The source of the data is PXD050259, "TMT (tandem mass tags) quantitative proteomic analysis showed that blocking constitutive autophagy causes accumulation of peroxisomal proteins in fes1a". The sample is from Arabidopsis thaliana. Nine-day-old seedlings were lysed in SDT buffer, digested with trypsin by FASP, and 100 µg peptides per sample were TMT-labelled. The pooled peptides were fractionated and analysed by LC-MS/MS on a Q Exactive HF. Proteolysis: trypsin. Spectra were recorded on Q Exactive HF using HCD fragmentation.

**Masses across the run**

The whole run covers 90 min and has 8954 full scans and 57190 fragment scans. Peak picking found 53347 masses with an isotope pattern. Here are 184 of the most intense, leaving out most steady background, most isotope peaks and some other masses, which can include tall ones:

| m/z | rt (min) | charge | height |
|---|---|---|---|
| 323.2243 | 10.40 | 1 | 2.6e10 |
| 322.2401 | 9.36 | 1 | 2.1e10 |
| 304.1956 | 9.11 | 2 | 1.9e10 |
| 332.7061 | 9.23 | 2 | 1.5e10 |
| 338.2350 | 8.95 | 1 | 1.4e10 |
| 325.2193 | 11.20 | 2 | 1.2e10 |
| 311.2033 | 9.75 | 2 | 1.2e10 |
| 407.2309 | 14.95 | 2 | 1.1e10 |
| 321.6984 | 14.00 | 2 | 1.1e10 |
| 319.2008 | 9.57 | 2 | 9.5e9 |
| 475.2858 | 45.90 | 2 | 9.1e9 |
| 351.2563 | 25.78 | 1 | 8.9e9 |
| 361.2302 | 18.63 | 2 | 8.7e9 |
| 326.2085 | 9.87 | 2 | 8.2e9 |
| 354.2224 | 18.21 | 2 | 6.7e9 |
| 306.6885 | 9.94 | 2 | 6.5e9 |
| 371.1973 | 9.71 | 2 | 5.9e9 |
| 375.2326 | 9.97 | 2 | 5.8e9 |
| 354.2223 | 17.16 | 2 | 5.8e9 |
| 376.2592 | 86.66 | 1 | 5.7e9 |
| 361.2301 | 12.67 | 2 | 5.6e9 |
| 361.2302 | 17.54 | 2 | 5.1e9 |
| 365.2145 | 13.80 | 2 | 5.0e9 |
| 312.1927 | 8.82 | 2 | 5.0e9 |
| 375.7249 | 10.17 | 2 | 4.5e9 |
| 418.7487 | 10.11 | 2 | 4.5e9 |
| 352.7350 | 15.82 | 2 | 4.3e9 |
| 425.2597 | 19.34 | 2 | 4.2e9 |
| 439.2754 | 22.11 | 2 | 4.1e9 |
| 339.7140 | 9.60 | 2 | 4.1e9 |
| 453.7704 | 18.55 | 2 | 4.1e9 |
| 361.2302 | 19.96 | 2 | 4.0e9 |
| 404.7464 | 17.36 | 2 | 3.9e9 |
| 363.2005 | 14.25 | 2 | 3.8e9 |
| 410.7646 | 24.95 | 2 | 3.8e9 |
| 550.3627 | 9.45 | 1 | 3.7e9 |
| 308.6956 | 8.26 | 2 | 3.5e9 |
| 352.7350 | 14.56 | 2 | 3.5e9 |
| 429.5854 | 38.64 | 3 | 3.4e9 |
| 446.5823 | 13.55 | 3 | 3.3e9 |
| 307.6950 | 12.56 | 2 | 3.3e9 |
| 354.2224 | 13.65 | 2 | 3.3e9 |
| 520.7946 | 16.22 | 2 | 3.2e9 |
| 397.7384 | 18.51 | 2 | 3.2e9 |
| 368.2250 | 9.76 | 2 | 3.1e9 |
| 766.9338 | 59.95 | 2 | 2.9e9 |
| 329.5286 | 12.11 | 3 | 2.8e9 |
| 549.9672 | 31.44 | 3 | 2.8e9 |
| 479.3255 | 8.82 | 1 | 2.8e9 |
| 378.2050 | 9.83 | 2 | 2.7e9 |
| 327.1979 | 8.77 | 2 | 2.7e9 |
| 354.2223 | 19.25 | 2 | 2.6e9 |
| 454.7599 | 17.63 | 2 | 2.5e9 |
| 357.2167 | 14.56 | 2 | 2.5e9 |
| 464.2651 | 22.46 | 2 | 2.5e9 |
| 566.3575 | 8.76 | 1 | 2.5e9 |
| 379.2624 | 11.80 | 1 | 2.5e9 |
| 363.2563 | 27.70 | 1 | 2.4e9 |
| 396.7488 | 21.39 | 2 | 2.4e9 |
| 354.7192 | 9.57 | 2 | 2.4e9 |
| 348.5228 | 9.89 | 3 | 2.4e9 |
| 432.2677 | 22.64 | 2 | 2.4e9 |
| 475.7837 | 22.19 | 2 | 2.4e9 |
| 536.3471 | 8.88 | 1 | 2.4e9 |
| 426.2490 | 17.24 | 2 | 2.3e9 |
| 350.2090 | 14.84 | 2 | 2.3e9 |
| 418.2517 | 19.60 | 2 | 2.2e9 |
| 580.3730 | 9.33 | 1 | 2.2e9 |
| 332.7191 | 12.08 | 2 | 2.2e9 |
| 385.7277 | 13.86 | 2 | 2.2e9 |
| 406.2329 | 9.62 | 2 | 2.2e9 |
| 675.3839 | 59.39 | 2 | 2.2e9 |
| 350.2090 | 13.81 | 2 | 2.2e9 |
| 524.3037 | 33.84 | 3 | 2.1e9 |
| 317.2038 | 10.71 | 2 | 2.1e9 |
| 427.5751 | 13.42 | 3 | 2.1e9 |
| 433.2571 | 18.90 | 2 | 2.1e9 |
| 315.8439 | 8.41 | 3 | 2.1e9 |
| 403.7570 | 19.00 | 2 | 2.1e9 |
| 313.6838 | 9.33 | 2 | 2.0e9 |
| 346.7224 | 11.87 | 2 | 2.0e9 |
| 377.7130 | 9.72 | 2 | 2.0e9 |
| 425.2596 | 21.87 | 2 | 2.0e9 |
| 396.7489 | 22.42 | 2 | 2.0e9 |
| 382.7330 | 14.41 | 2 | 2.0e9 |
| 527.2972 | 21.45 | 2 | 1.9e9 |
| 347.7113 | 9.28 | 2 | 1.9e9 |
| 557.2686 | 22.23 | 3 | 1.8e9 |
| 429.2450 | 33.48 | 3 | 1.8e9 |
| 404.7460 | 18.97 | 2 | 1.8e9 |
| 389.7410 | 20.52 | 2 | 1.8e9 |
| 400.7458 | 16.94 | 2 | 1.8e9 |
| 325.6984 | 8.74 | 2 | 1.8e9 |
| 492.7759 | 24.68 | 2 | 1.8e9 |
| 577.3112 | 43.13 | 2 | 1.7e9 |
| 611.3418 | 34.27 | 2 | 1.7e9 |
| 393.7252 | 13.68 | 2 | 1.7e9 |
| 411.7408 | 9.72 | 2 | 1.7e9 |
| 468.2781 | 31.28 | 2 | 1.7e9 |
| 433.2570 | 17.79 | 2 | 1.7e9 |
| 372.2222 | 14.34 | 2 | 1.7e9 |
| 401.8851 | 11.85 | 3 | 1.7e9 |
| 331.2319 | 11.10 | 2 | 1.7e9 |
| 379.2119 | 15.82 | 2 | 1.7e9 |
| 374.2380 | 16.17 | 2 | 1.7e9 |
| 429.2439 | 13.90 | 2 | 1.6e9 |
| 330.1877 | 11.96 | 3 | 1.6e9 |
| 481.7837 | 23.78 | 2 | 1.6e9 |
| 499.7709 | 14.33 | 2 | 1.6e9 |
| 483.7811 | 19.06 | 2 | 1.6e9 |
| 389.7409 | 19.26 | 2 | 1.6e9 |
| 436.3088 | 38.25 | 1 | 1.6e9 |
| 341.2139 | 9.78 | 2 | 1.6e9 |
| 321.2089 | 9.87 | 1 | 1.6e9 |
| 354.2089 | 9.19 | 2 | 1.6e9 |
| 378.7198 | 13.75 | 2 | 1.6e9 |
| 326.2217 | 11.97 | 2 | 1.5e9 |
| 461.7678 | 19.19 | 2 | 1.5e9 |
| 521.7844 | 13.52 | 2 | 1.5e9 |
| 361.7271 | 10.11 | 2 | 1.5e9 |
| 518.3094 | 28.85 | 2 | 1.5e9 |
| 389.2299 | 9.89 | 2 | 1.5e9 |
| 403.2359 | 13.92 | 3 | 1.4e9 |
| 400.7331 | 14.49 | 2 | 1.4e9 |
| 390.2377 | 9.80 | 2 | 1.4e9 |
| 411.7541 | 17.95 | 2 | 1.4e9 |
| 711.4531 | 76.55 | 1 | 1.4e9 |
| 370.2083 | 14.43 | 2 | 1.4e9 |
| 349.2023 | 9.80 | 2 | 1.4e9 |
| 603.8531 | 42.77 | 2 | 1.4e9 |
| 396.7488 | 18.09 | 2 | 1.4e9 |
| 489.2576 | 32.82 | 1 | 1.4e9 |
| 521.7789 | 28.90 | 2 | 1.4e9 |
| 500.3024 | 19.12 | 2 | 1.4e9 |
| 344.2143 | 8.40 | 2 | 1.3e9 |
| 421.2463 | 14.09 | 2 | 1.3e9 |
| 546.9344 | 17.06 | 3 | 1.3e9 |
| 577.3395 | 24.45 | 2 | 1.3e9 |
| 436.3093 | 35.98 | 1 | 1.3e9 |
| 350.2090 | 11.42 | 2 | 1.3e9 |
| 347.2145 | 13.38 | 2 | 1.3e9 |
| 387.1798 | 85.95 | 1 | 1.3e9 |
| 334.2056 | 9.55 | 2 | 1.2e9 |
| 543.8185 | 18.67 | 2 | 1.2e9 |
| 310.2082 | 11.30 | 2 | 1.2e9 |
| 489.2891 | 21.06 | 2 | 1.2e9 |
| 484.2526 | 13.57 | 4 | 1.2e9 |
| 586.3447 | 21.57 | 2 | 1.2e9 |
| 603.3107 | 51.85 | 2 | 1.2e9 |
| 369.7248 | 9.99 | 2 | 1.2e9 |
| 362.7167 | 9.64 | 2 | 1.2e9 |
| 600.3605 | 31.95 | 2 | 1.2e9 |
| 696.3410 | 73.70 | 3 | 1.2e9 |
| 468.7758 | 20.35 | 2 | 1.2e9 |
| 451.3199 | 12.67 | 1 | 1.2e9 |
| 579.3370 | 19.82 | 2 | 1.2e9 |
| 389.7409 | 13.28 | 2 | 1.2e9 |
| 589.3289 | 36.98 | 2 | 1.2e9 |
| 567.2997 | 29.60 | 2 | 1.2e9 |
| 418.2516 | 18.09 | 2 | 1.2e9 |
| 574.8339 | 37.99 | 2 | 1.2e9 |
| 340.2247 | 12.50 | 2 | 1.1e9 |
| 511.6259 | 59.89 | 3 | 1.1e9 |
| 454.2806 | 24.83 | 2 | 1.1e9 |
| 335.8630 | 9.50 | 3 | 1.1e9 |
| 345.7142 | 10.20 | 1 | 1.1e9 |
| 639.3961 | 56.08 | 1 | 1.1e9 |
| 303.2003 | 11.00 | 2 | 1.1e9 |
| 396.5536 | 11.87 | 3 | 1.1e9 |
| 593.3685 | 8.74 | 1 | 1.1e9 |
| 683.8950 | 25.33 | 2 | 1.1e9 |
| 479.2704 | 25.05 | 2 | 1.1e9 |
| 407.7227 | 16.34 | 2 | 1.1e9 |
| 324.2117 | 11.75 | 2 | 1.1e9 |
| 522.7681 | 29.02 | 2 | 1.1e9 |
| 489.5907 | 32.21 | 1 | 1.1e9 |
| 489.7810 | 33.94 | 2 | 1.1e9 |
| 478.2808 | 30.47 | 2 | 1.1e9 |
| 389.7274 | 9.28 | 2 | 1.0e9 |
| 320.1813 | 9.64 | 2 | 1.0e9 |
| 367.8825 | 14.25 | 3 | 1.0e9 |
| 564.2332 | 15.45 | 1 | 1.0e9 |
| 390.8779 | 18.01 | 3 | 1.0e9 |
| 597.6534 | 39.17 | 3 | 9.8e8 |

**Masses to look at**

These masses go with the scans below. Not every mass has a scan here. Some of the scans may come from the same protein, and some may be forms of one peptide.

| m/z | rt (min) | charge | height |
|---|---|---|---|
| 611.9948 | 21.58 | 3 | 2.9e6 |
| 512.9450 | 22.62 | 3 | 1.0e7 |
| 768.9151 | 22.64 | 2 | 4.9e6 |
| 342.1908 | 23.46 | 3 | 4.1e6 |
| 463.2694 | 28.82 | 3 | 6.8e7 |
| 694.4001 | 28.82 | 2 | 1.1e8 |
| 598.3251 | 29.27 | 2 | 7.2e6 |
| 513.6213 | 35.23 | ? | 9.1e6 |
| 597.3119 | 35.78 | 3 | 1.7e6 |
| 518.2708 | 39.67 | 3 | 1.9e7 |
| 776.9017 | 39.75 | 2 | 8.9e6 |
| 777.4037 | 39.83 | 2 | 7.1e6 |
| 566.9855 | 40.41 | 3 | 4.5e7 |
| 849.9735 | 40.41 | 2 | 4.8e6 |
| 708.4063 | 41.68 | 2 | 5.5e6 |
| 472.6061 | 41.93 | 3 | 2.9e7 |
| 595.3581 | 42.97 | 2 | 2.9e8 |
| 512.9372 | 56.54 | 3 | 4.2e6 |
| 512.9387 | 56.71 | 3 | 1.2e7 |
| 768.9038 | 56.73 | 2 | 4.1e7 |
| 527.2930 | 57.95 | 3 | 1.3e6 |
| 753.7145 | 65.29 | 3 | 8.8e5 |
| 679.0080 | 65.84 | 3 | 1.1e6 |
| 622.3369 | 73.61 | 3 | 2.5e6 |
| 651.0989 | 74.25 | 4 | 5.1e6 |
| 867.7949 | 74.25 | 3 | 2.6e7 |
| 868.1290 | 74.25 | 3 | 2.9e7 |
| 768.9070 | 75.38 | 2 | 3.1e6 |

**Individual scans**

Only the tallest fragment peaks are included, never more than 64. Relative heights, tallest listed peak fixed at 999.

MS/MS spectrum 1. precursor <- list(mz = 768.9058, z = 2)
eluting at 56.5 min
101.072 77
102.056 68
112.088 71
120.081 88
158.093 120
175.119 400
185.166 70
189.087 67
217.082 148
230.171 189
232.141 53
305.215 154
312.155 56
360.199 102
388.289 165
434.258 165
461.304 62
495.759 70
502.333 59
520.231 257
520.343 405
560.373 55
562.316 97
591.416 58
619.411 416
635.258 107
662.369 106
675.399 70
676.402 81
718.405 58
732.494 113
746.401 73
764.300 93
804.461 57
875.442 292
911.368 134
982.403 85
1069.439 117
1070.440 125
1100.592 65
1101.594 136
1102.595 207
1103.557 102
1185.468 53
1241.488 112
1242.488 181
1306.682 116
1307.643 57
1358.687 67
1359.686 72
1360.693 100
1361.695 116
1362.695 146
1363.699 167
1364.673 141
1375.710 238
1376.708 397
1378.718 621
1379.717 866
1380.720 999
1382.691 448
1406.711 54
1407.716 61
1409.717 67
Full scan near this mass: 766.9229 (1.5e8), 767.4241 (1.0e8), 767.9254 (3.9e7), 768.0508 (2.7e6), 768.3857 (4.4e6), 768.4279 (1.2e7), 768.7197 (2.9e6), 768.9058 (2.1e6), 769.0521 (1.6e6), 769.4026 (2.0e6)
ID: [TMTpro]-ELDEQAAAVMR - 0.90
Protein: AT4g32260/F10M6_100 (PDE334, Q42139)
Peak identities:
imm(Q): 101.072
imm(E): 102.056
imm(R-NH3): 112.088
y1-NH3: 158.093
y1: 175.119
whole tag: 305.215
b1: 434.258
b3: 662.369
y7: 746.401
y8: 875.442
y10: 1103.557
b10: 1362.695
b10 iso1: 1363.699

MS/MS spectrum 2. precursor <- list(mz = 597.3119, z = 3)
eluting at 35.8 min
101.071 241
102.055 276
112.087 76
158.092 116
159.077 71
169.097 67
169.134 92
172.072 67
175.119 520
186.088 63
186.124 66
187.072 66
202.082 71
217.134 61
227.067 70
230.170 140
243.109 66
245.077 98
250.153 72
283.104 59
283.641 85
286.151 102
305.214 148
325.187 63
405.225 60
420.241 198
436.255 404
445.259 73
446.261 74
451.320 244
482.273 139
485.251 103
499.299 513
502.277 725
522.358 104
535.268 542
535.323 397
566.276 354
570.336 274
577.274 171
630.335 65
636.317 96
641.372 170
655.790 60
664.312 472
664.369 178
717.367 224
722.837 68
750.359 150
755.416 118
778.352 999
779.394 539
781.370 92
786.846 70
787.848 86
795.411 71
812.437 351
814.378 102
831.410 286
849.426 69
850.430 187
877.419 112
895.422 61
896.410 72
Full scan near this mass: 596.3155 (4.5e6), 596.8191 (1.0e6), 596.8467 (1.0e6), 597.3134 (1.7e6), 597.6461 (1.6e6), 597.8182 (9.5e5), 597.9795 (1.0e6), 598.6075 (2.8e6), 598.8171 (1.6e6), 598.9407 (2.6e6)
ID: [TMTpro]-MVEDAQGNAAPVQR - 0.99
Protein: Copper-transporting ATPase PAA2, chloroplastic (PAA2, B9DFX7)
Peak identities:
imm(Q): 101.071
imm(E): 102.055
imm(R-NH3): 112.087
y1-NH3: 158.092
y1: 175.119
int GNA: 243.109
y4²⁺: 250.153
y2-NH3: 286.151
whole tag: 305.214
int PVQ: 325.187
b1: 436.255
y4-NH3: 482.273
y4: 499.299
b2: 535.323
y5: 570.336
y6: 641.372
b3: 664.369
y7: 755.416
b4: 779.394
y8-NH3: 795.411
y8: 812.437
b5: 850.430

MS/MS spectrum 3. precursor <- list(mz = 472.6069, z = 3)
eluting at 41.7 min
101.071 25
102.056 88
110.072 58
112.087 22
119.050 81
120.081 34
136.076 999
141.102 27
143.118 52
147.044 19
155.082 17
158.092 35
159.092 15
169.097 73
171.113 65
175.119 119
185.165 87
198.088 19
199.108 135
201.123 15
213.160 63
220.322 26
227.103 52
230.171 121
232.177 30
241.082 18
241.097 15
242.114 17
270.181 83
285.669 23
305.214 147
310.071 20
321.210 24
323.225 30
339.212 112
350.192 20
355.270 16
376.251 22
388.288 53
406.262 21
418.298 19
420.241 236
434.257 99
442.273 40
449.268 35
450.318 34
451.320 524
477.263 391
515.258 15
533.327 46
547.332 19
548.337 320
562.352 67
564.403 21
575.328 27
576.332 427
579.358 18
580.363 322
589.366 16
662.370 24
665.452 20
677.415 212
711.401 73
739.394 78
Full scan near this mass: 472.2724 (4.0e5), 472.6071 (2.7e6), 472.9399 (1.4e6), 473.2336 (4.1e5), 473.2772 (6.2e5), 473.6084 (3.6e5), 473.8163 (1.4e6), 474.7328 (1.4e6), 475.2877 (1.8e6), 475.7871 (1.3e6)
ID: [TMTpro]-DGVYPEK[TMTpro] - 0.95
Protein: Photosystem I reaction center subunit II-1, chloroplastic (psaD1, Q9S7H1) (or a close relative)
Peak identities:
imm(E): 102.056
imm(Y): 136.076
int PE-CO: 199.108
int PE: 227.103
whole tag: 305.214
y3²⁺: 339.212
b1: 420.241
a2: 449.268
y1: 451.320
b2: 477.263
a3: 548.337
y2-H2O: 562.352
b3: 576.332
y2: 580.363
y3: 677.415
a4: 711.401
b4: 739.394

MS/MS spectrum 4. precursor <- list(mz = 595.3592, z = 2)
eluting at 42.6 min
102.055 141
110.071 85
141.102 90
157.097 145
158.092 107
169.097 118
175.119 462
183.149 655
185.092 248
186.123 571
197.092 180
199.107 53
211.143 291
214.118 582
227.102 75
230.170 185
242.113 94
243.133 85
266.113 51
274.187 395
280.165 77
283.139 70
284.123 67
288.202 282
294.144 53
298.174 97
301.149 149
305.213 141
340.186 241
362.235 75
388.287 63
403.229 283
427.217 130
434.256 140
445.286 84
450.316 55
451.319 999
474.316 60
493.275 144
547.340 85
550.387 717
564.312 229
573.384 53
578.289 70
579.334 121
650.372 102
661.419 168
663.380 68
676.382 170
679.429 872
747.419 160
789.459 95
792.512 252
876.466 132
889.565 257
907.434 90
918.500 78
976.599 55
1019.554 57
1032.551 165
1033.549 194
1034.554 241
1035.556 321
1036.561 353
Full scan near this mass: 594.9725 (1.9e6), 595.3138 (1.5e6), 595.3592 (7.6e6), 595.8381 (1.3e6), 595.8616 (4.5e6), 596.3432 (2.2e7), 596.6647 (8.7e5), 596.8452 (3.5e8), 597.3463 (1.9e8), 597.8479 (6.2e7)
ID: NVSPIEVK[TMTpro] - 0.99
Protein: Photosystem I reaction center subunit II-1, chloroplastic (psaD1, Q9S7H1) (or a close relative)
Peak identities:
imm(E): 102.055
a2: 186.123
b2-NH3: 197.092
b2: 214.118
int SPI-H2O: 280.165
b3-H2O: 283.139
b3-NH3: 284.123
int SPI: 298.174
b3: 301.149
whole tag: 305.213
int PIE: 340.186
int SPIE: 427.217
y5²⁺: 445.286
y1: 451.319
b5-H2O: 493.275
y2: 550.387
y3-H2O: 661.419
y3: 679.429
y4: 792.512
y5: 889.565
y6: 976.599

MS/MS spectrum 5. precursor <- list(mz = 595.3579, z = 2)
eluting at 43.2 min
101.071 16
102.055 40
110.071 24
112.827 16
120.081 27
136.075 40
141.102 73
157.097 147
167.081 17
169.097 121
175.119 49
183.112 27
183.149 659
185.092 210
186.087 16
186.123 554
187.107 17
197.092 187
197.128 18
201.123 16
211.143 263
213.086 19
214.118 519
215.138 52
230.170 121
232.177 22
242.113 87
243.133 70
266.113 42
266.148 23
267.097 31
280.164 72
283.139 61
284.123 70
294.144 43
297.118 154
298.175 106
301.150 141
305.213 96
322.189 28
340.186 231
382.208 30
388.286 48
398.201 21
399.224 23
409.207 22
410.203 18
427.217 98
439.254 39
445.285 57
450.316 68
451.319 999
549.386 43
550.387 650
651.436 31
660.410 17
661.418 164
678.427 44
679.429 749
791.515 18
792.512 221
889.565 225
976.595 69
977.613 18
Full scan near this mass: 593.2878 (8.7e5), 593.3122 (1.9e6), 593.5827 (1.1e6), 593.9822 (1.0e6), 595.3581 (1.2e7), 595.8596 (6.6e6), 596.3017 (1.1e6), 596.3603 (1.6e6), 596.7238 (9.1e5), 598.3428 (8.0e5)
Same precursor as scan 4. Recurring here: scan 4's b3, y1, y2, y3, y4, y5, y5²⁺ and y6.
ID: NVSPIEVK[TMTpro] - 0.99
Protein: Photosystem I reaction center subunit II-1, chloroplastic (psaD1, Q9S7H1) (or a close relative)
Peak identities:
imm(E): 102.055
int SP-CO: 157.097
int SP-H2O: 167.081
int VS-H2O: 169.097
int PI-CO: 183.149
int SP: 185.092
a2: 186.123
int VS: 187.107
b2-NH3: 197.092
int PI: 211.143
b2: 214.118
int IE-CO: 215.138
int IE: 243.133
int SPI-H2O: 280.164
b3-H2O: 283.139
b3-NH3: 284.123
int SPI: 298.175
b3: 301.150
whole tag: 305.213
int PIE: 340.186
b4: 398.201
int SPIE: 427.217
int PIEV: 439.254
y5²⁺: 445.285
y1: 451.319
y2: 550.387
y3-H2O: 661.418
y3: 679.429
y4: 792.512
y5: 889.565
y6: 976.595

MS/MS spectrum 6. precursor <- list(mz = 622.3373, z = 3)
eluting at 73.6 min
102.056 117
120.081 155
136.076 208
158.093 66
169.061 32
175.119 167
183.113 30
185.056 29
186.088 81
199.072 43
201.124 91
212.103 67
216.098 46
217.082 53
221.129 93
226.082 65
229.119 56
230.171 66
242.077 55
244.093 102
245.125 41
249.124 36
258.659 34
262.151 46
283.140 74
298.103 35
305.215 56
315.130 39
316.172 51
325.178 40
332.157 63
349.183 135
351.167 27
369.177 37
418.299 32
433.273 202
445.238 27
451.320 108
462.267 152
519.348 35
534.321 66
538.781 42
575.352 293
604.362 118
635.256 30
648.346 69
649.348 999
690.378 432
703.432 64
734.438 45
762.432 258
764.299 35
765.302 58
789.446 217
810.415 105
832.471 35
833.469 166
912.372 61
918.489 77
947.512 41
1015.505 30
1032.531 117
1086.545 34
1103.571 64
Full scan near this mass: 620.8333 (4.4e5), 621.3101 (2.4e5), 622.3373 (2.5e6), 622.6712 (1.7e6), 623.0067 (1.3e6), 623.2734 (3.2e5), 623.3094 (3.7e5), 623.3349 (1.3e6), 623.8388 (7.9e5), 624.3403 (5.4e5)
ID: [TMTpro]-QTDIANEVDILSSR - 0.99
Protein: non-specific serine/threonine protein kinase (AT9943_LOCUS10631, A0A7G2EMW4)
Peak identities:
imm(E): 102.056
y1-NH3: 158.093
y1: 175.119
int LS-H2O: 183.113
int AN: 186.088
int TD-H2O: 199.072
int LS: 201.124
int NE-CO: 216.098
int TD: 217.082
int NE-H2O: 226.082
int DI: 229.119
int NE: 244.093
y2-NH3: 245.125
y2: 262.151
whole tag: 305.215
int ANE: 315.130
y3-NH3: 332.157
y3: 349.183
b1: 433.273
y4-NH3: 445.238
y4: 462.267
b2: 534.321
y5: 575.352
b3: 649.348
y6: 690.378
a4: 734.438
b4: 762.432
y7: 789.446
b5: 833.469
y8: 918.489
b6: 947.512
y9-NH3: 1015.505
y9: 1032.531
y10-NH3: 1086.545
y10: 1103.571

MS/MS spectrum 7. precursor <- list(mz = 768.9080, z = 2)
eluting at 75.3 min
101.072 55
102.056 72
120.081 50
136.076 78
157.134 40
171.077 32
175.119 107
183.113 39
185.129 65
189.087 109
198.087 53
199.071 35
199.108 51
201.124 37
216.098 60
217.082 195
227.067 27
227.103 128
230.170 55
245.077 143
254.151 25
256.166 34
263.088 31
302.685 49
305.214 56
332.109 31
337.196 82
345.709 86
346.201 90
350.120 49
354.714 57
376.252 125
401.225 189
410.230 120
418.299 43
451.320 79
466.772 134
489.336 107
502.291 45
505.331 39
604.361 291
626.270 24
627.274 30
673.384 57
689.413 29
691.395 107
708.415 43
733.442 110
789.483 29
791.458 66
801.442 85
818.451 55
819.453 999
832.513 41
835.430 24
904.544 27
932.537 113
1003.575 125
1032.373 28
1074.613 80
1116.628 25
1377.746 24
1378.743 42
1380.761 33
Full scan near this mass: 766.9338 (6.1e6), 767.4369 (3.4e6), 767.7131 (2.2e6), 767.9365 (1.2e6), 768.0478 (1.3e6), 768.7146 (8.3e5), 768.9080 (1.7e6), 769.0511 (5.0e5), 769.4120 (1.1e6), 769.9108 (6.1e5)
ID: [TMTpro]-ALDSQIAALSED - 0.99
Protein: AT4g32260/F10M6_100 (PDE334, Q42139)
Peak identities:
imm(Q): 101.072
imm(E): 102.056
int IA-CO: 157.134
int LS-H2O: 183.113
int IA: 185.129
int SE-CO: 189.087
int SQ-H2O: 198.087
int SE-H2O: 199.071
int LS: 201.124
int SQ: 216.098
int SE: 217.082
y2-H2O: 245.077
int IAA: 256.166
y2: 263.088
whole tag: 305.214
y3-H2O: 332.109
y3: 350.120
b1: 376.252
b2: 489.336
b3: 604.361
b4-H2O: 673.384
b4: 691.395
a5: 791.458
b5-H2O: 801.442
b5: 819.453
a6: 904.544
b6: 932.537
b7: 1003.575
b8: 1074.613

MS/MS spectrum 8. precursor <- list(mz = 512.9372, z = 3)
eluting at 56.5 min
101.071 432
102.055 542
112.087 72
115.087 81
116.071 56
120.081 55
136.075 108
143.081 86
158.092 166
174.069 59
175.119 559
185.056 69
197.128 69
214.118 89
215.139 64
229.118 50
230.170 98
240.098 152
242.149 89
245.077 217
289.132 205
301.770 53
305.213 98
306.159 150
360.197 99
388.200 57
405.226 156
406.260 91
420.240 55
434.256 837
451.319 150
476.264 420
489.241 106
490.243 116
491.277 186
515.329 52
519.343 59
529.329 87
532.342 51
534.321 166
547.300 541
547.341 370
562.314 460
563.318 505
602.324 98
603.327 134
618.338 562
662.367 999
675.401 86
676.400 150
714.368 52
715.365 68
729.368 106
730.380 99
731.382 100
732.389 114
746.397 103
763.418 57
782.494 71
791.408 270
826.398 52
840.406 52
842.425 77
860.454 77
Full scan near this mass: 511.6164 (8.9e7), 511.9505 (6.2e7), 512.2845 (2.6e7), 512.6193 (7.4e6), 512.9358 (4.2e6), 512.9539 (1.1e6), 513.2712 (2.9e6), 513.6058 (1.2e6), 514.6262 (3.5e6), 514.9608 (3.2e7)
The same neutral mass as scan 1, in a different charge state and at about the same time. The peaks in common include that scan's b1, b3, y1 and y7.
ID: [TMTpro]-ELDEQAAAVMR - 0.99
Protein: AT4g32260/F10M6_100 (PDE334, Q42139)
Peak identities:
imm(Q): 101.071
imm(E): 102.055
imm(R-NH3): 112.087
int AA-CO: 115.087
int AA: 143.081
y1-NH3: 158.092
y1: 175.119
int AAA: 214.118
int LD: 229.118
int AAV: 242.149
int DE: 245.077
y2-NH3: 289.132
whole tag: 305.213
y2: 306.159
y3-NH3: 388.200
y3: 405.226
a1: 406.260
b1: 434.256
y4: 476.264
a2: 519.343
b2-H2O: 529.329
y5: 547.300
b2: 547.341
y6: 618.338
b3: 662.367
y7-NH3: 729.368
y7: 746.397
a4: 763.418
b4: 791.408
Apparently also in the isolation window: [TMTpro]-EGAIQQLENAR (3+, m/z 511.62): y3 360.197, y4 489.241, b2 491.277, b3 562.314, y5 602.324, b4 675.401, y6 730.380

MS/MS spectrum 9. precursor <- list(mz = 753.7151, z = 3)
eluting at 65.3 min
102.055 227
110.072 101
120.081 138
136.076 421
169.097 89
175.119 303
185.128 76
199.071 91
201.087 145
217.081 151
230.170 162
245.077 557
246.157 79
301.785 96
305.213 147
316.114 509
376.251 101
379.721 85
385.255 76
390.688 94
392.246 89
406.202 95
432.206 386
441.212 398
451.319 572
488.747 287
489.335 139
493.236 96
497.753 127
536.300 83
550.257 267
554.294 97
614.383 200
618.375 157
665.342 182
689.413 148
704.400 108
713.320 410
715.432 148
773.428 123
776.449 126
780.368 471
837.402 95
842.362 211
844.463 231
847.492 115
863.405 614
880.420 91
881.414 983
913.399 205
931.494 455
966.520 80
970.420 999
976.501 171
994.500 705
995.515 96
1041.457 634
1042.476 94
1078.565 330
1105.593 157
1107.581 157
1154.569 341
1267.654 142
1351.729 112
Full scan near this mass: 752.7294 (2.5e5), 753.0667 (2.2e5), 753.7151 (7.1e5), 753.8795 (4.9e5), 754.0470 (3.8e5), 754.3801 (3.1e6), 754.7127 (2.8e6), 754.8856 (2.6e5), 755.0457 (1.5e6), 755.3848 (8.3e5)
ID: [TMTpro]-AIEASAEEYM[Oxidation]ETYK[TMTpro] - 0.99
Protein: GPN-loop GTPase QQT2 (QQT2, Q8W586)
Peak identities:
imm(E): 102.055
imm(Y): 136.076
whole tag: 305.213
b1: 376.251
y1: 451.319
b2: 489.335
y2: 614.383
b3: 618.375
b4: 689.413
y3: 715.432
b5: 776.449
y4: 844.463
b6: 847.492
y6: 1154.569
Apparently also in the isolation window: [TMTpro]-SSGEDTIILAGAEYGSGSSR (3+, m/z 754.38): y1 175.119, y4 406.202, y5 493.236, b3 536.300, y6 550.257, b4 665.342, y7 713.320, b5 780.368, y8 842.362, b6 881.414, y9 913.399, y10 970.420, b7 994.500, y11 1041.457, b8 1107.581

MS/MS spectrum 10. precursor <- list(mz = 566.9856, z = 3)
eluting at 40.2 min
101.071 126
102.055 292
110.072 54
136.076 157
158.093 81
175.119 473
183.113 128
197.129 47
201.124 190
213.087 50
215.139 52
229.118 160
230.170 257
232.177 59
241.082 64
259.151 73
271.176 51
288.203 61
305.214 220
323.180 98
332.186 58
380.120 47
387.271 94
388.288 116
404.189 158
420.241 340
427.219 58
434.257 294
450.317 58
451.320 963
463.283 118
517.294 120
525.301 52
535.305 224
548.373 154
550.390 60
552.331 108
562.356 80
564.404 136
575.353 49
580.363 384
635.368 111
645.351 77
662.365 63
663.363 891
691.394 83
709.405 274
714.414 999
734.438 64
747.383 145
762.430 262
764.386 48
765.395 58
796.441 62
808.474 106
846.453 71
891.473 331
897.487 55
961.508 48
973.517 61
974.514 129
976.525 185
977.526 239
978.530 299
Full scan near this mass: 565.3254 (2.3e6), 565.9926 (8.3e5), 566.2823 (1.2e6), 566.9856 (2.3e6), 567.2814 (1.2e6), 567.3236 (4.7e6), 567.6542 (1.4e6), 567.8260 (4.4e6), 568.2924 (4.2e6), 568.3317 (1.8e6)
ID: [TMTpro]-ETQVEVEEK[TMTpro] - 0.99
Protein: AT4g32260/F10M6_100 (PDE334, Q42139)
Peak identities:
imm(Q): 101.071
imm(E): 102.055
whole tag: 305.214
b1: 434.257
y1: 451.320
b2-H2O: 517.294
b2: 535.305
y2-H2O: 562.356
y2: 580.363
a3: 635.368
b3-H2O: 645.351
b3: 663.363
y3-H2O: 691.394
y3: 709.405
a4: 734.438
b4: 762.430
y4: 808.474
b5: 891.473
b6-NH3: 973.517

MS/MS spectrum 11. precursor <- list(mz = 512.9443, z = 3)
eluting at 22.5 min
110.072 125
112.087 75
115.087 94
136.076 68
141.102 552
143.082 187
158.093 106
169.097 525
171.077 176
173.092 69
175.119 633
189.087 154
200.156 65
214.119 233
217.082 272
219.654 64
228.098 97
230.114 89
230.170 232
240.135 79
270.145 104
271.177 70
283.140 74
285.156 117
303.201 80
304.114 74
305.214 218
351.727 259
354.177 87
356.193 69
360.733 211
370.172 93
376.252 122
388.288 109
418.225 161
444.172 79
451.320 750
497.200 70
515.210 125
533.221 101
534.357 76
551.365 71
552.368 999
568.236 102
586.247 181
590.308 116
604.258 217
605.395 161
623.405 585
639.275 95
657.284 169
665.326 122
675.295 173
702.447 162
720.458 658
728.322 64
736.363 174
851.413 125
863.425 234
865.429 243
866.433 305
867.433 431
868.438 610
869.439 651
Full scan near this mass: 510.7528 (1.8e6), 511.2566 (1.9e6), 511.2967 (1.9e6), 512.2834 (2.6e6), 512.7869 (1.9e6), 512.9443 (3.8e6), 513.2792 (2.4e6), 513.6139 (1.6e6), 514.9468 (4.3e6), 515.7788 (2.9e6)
ID: TDSSAAAAAAPATK[TMTpro] - 0.99
Protein: Photosystem I reaction center subunit II-1, chloroplastic (psaD1, Q9S7H1)
Peak identities:
int AA-CO: 115.087
int AP-CO: 141.102
int AA: 143.082
int AP: 169.097
int AT: 173.092
a2: 189.087
int AAA: 214.119
b2: 217.082
int SAA: 230.114
int AAP: 240.135
int PAT: 270.145
int AAAA: 285.156
y3-H2O²⁺: 303.201
b3: 304.114
whole tag: 305.214
y4-H2O²⁺: 351.727
y4²⁺: 360.733
b5-H2O: 444.172
y1: 451.320
b6-H2O: 515.210
b6: 533.221
y2-H2O: 534.357
y2: 552.368
b7-H2O: 586.247
b7: 604.258
y3-H2O: 605.395
y3: 623.405
b8-H2O: 657.284
b8: 675.295
y4-H2O: 702.447
y4: 720.458
b9-H2O: 728.322

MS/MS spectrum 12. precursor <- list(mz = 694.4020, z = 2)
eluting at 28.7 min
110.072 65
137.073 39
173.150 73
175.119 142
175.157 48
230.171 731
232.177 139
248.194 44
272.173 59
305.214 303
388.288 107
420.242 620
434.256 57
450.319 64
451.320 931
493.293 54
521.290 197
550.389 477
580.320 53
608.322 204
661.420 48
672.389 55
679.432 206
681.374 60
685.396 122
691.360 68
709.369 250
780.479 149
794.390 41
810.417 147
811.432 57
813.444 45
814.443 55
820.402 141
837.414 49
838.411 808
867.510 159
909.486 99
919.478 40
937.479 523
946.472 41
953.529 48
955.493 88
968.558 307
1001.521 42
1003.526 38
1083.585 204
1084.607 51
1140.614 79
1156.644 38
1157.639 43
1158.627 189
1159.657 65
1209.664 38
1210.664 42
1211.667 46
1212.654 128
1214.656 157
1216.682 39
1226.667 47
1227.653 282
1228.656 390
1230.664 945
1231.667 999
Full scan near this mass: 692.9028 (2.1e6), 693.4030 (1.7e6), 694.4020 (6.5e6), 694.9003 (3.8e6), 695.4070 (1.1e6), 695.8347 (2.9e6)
ID: [TMTpro]-DTSTEVK[TMTpro] - 0.99
Protein: AT4g32260/F10M6_100 (PDE334, Q42139)
Peak identities:
whole tag: 305.214
b1: 420.242
y5²⁺: 434.256
y1: 451.320
a2: 493.293
b2: 521.290
y2: 550.389
a3: 580.320
b3: 608.322
y3-H2O: 661.420
y3: 679.432
a4: 681.374
prec-H2O²⁺: 685.396
b4-H2O: 691.360
b4: 709.369
y4: 780.479
a5: 810.417
b5-H2O: 820.402
b5: 838.411
y5: 867.510
a6: 909.486
b6-H2O: 919.478
b6: 937.479
y6: 968.558

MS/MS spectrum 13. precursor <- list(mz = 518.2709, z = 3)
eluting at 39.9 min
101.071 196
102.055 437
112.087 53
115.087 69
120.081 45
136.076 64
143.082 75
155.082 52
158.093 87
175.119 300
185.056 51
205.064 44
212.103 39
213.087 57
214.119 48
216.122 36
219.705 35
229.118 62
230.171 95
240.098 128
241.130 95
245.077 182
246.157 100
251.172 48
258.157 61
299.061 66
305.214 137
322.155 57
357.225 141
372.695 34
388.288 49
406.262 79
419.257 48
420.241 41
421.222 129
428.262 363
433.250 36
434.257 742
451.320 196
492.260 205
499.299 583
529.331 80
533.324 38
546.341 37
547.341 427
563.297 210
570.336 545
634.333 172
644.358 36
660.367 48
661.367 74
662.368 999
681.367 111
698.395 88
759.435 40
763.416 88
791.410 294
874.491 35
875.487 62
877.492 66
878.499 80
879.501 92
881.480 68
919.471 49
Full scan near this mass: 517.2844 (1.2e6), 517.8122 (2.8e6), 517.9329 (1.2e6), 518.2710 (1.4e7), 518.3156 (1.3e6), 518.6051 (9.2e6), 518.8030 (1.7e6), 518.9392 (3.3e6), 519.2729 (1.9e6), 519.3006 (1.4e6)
Relative to scan 1, this peptide measures about 15.99 Da heavier. The peaks in common include scan 1's b1, b3 and y1.
ID: [TMTpro]-ELDEQAAAVM[Oxidation]R - 0.99
Protein: AT4g32260/F10M6_100 (PDE334, Q42139)
Peak identities:
imm(Q): 101.071
imm(E): 102.055
imm(R-NH3): 112.087
int AA-CO: 115.087
int AA: 143.082
y1-NH3: 158.093
y1: 175.119
int AAA: 214.119
int LD: 229.118
int DE: 245.077
y2-CH4SO: 258.157
whole tag: 305.214
y2: 322.155
y3-CH4SO: 357.225
a1: 406.262
y3: 421.222
y4-CH4SO: 428.262
b1: 434.257
y4: 492.260
y5-CH4SO: 499.299
b2-H2O: 529.331
b2: 547.341
y5: 563.297
y6-CH4SO: 570.336
y6: 634.333
b3-H2O: 644.358
b3: 662.368
y7-CH4SO: 698.395
a4: 763.416
b4: 791.410
b5: 919.471

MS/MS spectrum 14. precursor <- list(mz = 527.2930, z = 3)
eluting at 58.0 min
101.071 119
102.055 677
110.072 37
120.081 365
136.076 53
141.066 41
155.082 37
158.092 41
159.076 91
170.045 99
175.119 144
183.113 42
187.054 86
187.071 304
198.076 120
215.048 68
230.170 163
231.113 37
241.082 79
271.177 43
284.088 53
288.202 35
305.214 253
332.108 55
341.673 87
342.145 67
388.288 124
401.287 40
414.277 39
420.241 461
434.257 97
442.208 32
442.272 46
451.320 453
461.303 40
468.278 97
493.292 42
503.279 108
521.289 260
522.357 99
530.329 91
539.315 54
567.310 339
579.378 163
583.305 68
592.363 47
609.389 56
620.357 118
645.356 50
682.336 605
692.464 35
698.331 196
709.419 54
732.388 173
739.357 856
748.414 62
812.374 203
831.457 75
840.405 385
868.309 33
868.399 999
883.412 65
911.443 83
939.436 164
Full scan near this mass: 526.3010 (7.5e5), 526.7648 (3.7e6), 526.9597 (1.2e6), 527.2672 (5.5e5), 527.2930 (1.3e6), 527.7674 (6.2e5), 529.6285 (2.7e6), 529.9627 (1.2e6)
ID: [TMTpro]-ESVQVSDEILR at M+1 - 0.90
Protein: Eukaryotic translation initiation factor isoform 4G-2 (EIF(ISO)4G2, O82233)
Peak identities:
imm(Q): 101.071
imm(E): 102.055
y1-NH3: 158.092
y1: 175.119
y2-NH3: 271.177
y2: 288.202
whole tag: 305.214
y3: 401.287
b1: 434.257
a2: 493.292
b2-H2O: 503.279
b2: 521.289
y4: 530.329
a3: 592.363
b3: 620.357
y5: 645.356
y6: 732.388
b4: 748.414
y7: 831.457

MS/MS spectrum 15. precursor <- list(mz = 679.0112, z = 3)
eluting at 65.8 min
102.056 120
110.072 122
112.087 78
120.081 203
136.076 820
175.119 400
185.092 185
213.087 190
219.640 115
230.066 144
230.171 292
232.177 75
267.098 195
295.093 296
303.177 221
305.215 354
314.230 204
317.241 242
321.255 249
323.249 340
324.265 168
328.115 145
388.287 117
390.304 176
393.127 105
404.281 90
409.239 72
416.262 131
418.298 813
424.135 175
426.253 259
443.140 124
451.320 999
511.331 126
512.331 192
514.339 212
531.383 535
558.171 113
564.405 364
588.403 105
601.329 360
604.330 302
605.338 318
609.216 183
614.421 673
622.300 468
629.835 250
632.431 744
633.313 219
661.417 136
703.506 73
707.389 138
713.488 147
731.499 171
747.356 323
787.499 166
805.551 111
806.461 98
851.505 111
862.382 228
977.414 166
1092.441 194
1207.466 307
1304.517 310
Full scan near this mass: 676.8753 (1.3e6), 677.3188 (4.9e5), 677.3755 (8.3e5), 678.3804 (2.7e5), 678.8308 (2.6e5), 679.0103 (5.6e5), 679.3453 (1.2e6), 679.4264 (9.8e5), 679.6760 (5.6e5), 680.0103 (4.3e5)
ID: [TMTpro]-LITVPDDDDNGC[Carbamidomethyl]LGAR - 0.99
Protein: AT5g58950/k19m22_150 (Q8W0Z2)
Peak identities:
imm(R-NH3): 112.087
y1: 175.119
y3: 303.177
whole tag: 305.215
int PDD: 328.115
a1: 390.304
y4: 416.262
b1: 418.298
int PDDD: 443.140
b2: 531.383
int PDDDD: 558.171
b3-H2O: 614.421
b3: 632.431
y6: 633.313
a4: 703.506
b4-H2O: 713.488
b4: 731.499
y7: 747.356
y8: 862.382
y9: 977.414
y10: 1092.441
y11: 1207.466
y12: 1304.517

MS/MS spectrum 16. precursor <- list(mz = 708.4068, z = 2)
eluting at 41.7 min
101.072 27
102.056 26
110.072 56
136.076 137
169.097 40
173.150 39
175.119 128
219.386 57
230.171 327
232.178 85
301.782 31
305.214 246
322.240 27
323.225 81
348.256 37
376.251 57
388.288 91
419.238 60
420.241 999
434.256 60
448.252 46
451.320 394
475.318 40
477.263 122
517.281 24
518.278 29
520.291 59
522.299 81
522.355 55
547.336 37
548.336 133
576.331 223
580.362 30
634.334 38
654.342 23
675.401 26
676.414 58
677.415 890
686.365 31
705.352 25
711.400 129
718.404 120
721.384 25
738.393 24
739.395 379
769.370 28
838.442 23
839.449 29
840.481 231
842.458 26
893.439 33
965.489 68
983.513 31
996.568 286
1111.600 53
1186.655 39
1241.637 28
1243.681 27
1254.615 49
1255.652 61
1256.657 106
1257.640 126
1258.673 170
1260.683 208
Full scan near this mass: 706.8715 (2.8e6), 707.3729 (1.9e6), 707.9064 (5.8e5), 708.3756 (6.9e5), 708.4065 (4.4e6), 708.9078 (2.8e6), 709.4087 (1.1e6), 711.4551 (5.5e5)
The same neutral mass as scan 3, in a different charge state and at about the same time. Recurring here: scan 3's b1, b2, b3, b4, y1, y2 and y3.
ID: [TMTpro]-DGVYPEK[TMTpro] - 0.99
Protein: Photosystem I reaction center subunit II-1, chloroplastic (psaD1, Q9S7H1) (or a close relative)
Peak identities:
imm(E): 102.056
imm(Y): 136.076
whole tag: 305.214
b1: 420.241
y1: 451.320
b2: 477.263
a3: 548.336
b3: 576.331
y2: 580.362
y3: 677.415
a4: 711.400
b4-H2O: 721.384
b4: 739.395
y4: 840.481
b6: 965.489
y6: 996.568

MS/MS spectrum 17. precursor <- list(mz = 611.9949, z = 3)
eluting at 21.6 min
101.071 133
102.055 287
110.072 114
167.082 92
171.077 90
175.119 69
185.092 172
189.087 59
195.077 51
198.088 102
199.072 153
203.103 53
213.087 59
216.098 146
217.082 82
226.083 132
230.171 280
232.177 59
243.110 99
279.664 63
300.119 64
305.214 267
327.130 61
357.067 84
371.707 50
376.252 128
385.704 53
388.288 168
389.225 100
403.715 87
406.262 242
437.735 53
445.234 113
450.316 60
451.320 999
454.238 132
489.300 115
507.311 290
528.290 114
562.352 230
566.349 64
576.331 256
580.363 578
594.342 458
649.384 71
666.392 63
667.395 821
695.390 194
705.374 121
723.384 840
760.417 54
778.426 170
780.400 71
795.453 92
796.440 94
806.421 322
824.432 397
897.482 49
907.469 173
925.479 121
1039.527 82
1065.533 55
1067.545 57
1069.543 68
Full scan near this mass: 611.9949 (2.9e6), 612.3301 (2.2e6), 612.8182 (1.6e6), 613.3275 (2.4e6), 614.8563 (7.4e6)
ID: [TMTpro]-TTSETTNQSEK[TMTpro] - 0.99
Protein: Auxilin-related protein 1 (AUXI1, Q9SU08)
Peak identities:
imm(Q): 101.071
imm(E): 102.055
int TS-H2O: 171.077
int TT-H2O: 185.092
int TS: 189.087
int TN-H2O: 198.088
int SE-H2O: 199.072
int TT: 203.103
int TN: 216.098
int SE: 217.082
int NQ: 243.110
whole tag: 305.214
y4-H2O²⁺: 389.225
b1: 406.262
y1: 451.320
b2-H2O: 489.300
b2: 507.311
y2-H2O: 562.352
a3: 566.349
b3-H2O: 576.331
y2: 580.363
b3: 594.342
y3-H2O: 649.384
y3: 667.395
a4: 695.390
b4-H2O: 705.374
b4: 723.384
y4-NH3: 778.426
y4: 795.453
a5: 796.440
b5-H2O: 806.421
b5: 824.432
a6: 897.482
b6-H2O: 907.469
b6: 925.479
b7: 1039.527

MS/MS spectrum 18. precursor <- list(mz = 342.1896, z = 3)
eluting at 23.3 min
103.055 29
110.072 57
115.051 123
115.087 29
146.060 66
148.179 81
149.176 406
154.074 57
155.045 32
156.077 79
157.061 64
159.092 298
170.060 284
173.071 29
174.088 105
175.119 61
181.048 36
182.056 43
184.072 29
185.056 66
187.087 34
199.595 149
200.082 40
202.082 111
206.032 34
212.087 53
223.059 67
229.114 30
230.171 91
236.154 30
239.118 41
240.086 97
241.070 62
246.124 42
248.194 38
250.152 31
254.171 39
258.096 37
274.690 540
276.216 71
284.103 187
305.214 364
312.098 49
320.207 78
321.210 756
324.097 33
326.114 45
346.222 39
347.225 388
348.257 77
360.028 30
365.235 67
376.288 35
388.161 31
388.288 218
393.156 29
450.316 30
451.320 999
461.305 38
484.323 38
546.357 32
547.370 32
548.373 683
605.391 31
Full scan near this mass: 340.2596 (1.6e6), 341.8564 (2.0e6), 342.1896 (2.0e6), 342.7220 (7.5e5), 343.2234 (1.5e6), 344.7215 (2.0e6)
ID: not identified

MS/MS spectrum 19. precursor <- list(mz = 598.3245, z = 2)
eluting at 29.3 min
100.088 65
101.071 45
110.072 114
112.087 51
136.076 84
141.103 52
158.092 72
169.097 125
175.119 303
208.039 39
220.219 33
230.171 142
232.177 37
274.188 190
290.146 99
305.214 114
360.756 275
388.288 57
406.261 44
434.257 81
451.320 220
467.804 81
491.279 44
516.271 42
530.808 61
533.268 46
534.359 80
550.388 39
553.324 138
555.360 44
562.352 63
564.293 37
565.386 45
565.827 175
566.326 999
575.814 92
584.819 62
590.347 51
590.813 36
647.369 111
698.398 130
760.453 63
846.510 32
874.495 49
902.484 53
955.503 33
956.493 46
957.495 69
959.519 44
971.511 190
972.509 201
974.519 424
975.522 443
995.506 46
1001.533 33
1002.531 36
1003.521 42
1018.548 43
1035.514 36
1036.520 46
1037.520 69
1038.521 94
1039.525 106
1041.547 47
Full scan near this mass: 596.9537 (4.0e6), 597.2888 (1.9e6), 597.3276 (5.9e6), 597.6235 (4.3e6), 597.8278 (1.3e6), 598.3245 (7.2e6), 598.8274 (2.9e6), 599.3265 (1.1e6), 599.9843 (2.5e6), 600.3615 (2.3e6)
ID: [TMTpro]-EGVGLNM[Oxidation]R - 0.90
Protein: Photosystem I reaction center subunit II-1, chloroplastic (psaD1, Q9S7H1) (or a close relative)
Peak identities:
imm(R-NH3): 112.087
y1-NH3: 158.092
y1: 175.119
whole tag: 305.214
a1: 406.261
b1: 434.257
b2: 491.279
a3: 562.352
prec-CH4SO²⁺: 566.326
b3: 590.347
b4: 647.369
y7-CH4SO: 698.398
b5: 760.453
b6: 874.495
b7-H2O: 1003.521

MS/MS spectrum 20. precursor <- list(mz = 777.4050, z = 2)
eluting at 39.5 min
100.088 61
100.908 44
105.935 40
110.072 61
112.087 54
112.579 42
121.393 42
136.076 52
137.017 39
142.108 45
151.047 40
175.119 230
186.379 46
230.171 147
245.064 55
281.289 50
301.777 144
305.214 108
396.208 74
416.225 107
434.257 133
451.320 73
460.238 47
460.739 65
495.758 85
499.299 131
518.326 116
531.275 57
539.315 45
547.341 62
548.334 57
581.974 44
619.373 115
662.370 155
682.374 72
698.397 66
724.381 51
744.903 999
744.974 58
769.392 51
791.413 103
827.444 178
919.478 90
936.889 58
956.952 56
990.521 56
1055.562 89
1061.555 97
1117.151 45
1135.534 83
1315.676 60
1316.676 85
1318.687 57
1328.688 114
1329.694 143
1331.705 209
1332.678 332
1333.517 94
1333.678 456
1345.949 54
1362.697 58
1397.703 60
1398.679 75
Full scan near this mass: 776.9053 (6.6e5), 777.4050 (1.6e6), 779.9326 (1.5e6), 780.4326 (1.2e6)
ID: [TMTpro]-ELDEQAAAVM[Oxidation]R at M+1 - 0.90
Protein: AT4g32260/F10M6_100 (PDE334, Q42139)
Peak identities:
imm(R-NH3): 112.087
y1: 175.119
whole tag: 305.214
b1: 434.257
y5-CH4SO: 499.299
b2: 547.341
b3: 662.370
y7-CH4SO: 698.397
prec-CH4SO²⁺: 744.903
b4: 791.413
y8-CH4SO: 827.444
b5: 919.478
b6: 990.521
b7: 1061.555

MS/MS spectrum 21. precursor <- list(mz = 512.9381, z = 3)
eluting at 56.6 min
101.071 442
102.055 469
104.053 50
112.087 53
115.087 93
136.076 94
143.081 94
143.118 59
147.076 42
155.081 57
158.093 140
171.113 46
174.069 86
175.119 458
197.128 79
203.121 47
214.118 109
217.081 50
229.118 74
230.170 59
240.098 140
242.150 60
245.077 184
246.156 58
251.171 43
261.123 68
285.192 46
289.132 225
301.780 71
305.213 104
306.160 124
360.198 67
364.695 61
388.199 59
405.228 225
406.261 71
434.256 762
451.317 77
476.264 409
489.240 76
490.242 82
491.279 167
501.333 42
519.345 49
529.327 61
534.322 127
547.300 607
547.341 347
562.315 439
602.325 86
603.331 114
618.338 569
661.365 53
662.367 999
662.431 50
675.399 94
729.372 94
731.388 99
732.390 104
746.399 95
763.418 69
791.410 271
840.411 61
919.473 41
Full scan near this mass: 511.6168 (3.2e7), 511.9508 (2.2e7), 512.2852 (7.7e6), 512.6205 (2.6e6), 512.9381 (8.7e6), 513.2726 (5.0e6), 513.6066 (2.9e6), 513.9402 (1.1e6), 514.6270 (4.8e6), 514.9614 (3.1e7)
The same precursor as scan 8 and at about the same time. The peaks in common include scan 8's b4, y1, y2, y3, y4, y5, y6 and y7.
ID: [TMTpro]-ELDEQAAAVMR - 0.99
Protein: AT4g32260/F10M6_100 (PDE334, Q42139)
Peak identities:
imm(Q): 101.071
imm(E): 102.055
imm(M): 104.053
imm(R-NH3): 112.087
int AA-CO: 115.087
int AA: 143.081
int AV-CO: 143.118
y1-NH3: 158.093
int AV: 171.113
y1: 175.119
int AAA: 214.118
int DE-CO: 217.081
int LD: 229.118
int AAV: 242.150
int DE: 245.077
y2-NH3: 289.132
whole tag: 305.213
y2: 306.160
y3-NH3: 388.199
y3: 405.228
a1: 406.261
b1: 434.256
y4: 476.264
a2: 519.345
b2-H2O: 529.327
y5: 547.300
b2: 547.341
y6: 618.338
b3: 662.367
y7-NH3: 729.372
y7: 746.399
a4: 763.418
b4: 791.410
b5: 919.473
Apparently also in the isolation window: [TMTpro]-EGAIQQLENAR (3+, m/z 511.62): y2 246.156, y3 360.198, y4 489.240, b2 491.279, b3 562.315, y5 602.325, b4 675.399

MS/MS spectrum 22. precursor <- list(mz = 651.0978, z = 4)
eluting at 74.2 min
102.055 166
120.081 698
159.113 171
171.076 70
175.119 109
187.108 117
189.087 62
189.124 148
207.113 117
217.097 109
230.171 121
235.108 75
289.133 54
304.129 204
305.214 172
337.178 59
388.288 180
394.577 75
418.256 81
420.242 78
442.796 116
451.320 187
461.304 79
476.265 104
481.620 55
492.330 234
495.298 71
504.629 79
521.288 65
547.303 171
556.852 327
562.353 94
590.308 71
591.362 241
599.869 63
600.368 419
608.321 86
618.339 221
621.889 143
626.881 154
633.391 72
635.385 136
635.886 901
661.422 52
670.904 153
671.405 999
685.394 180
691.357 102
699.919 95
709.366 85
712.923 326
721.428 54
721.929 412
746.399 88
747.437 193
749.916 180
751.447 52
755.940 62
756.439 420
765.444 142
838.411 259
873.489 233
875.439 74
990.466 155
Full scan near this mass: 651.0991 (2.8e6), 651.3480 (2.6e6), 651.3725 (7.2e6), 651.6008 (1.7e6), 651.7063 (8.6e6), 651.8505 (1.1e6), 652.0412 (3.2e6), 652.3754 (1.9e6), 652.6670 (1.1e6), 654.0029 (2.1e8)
Relative to scan 1, the neutral mass is about 1064.57 Da heavier. Shared peaks include scan 1's y1, y7 and y8.
ID: [TMTpro]-DTSTEVK[TMTpro]ELDEQAAAVMR - 0.99
Protein: AT4g32260/F10M6_100 (PDE334, Q42139)
Peak identities:
imm(E): 102.055
y1: 175.119
y2-NH3: 289.133
whole tag: 305.214
b1: 420.242
y4: 476.265
b2: 521.288
y5: 547.303
b3-H2O: 590.308
b3: 608.321
y6: 618.339
int EVK[TMTpro]: 661.422
b7²⁺: 685.394
b4-H2O: 691.357
b4: 709.366
y7: 746.399
b8²⁺: 749.916
b5: 838.411
y8: 875.439
y9: 990.466

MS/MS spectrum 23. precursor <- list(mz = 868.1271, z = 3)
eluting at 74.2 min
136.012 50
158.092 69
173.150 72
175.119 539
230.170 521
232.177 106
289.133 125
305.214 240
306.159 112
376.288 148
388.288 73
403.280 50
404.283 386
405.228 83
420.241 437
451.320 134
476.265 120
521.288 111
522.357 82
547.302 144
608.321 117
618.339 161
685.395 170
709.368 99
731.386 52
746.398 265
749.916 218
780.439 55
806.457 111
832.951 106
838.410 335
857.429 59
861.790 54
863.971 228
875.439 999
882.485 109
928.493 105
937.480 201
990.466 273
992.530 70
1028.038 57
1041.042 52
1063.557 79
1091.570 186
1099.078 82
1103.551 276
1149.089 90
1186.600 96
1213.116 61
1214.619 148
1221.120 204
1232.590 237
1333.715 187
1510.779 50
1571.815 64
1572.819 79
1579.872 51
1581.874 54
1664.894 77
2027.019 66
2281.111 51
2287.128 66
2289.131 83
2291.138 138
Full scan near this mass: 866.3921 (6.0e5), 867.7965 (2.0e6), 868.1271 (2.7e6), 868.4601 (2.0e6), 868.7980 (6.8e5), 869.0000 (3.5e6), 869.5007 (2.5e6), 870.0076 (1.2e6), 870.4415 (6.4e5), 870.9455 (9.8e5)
ID: [TMTpro]-DTSTEVK[TMTpro]ELDEQAAAVMR at M+1 - 0.99
Protein: AT4g32260/F10M6_100 (PDE334, Q42139)
Peak identities:
y1-NH3: 158.092
y1: 175.119
y2-NH3: 289.133
whole tag: 305.214
y2: 306.159
y3: 405.228
b1: 420.241
y4: 476.265
b2: 521.288
y5: 547.302
b3: 608.321
y6: 618.339
b7²⁺: 685.395
b4: 709.368
y7: 746.398
b8²⁺: 749.916
b9²⁺: 806.457
y12²⁺: 832.951
b5: 838.410
y8-H2O: 857.429
prec-H2O³⁺: 861.790
b10²⁺: 863.971
y8: 875.439
y13²⁺: 882.485
b11²⁺: 928.493
b6: 937.480
y9: 990.466
b12²⁺: 992.530
b13²⁺: 1028.038
y16²⁺: 1041.042
b14²⁺: 1063.557
y17²⁺: 1091.570
b15²⁺: 1099.078
y10: 1103.551
y11: 1232.590
y12: 1664.894

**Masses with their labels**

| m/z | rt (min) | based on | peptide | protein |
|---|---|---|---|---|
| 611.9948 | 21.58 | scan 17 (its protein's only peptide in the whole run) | [TMTpro]-TTSETTNQSEK[TMTpro] | AUXI1 (rests on one peptide) |
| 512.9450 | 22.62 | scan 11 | TDSSAAAAAAPATK[TMTpro] | psaD1 |
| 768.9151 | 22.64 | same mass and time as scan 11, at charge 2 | TDSSAAAAAAPATK[TMTpro] | psaD1 |
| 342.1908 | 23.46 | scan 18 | not assigned | - |
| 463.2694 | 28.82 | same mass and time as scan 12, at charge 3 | [TMTpro]-DTSTEVK[TMTpro] | PDE334 |
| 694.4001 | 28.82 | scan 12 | [TMTpro]-DTSTEVK[TMTpro] | PDE334 |
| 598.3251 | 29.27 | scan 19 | [TMTpro]-EGVGLNM[Oxidation]R | psaD1 (or a close relative) |
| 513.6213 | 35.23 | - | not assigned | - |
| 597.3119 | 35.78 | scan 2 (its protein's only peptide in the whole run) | [TMTpro]-MVEDAQGNAAPVQR | PAA2 (rests on one peptide) |
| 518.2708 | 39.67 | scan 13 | [TMTpro]-ELDEQAAAVM[Oxidation]R | PDE334 |
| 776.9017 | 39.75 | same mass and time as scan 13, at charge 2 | [TMTpro]-ELDEQAAAVM[Oxidation]R | PDE334 |
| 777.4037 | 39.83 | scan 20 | [TMTpro]-ELDEQAAAVM[Oxidation]R at M+1 | PDE334 |
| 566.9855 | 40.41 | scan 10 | [TMTpro]-ETQVEVEEK[TMTpro] | PDE334 |
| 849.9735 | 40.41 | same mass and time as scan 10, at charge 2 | [TMTpro]-ETQVEVEEK[TMTpro] | PDE334 |
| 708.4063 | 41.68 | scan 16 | [TMTpro]-DGVYPEK[TMTpro] | psaD1 (or a close relative) |
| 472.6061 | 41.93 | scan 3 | [TMTpro]-DGVYPEK[TMTpro] | psaD1 (or a close relative) |
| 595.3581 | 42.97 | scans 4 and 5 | NVSPIEVK[TMTpro] | psaD1 (or a close relative) |
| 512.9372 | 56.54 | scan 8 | [TMTpro]-ELDEQAAAVMR | PDE334 |
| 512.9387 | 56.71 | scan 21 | [TMTpro]-ELDEQAAAVMR | PDE334 |
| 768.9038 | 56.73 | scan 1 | [TMTpro]-ELDEQAAAVMR | PDE334 |
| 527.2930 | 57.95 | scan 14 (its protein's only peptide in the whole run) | [TMTpro]-ESVQVSDEILR at M+1 | EIF(ISO)4G2 (rests on one peptide) |
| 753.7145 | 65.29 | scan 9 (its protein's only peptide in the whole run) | [TMTpro]-AIEASAEEYM[Oxidation]ETYK[TMTpro] | QQT2 (rests on one peptide) |
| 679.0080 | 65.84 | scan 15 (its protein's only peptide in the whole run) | [TMTpro]-LITVPDDDDNGC[Carbamidomethyl]LGAR | AT5g58950/k19m22_150 (Q8W0Z2) (rests on one peptide) |
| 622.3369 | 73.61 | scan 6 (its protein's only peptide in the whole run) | [TMTpro]-QTDIANEVDILSSR | non-specific serine/threonine protein kinase (A0A7G2EMW4) (rests on one peptide) |
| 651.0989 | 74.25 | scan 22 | [TMTpro]-DTSTEVK[TMTpro]ELDEQAAAVMR | PDE334 |
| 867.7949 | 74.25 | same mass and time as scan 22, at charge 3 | [TMTpro]-DTSTEVK[TMTpro]ELDEQAAAVMR | PDE334 |
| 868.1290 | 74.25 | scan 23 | [TMTpro]-DTSTEVK[TMTpro]ELDEQAAAVMR at M+1 | PDE334 |
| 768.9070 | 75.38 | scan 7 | [TMTpro]-ALDSQIAALSED | PDE334 |

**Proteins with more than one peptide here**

- Scans 1, 7, 8, 10, 12, 13, 20, 21, 22 and 23: 5 peptides of AT4g32260/F10M6_100 (PDE334, Q42139). These scans cover residues 130-147, 163-171 and 200-211 of its 219 residues.
- Scans 3, 4, 5, 11, 16 and 19: 4 peptides of Photosystem I reaction center subunit II-1, chloroplastic (psaD1, Q9S7H1). These scans cover residues 48-61, 168-174, 180-187 and 192-199 of its 208 residues. 3 of the peptides could also come from a close relative.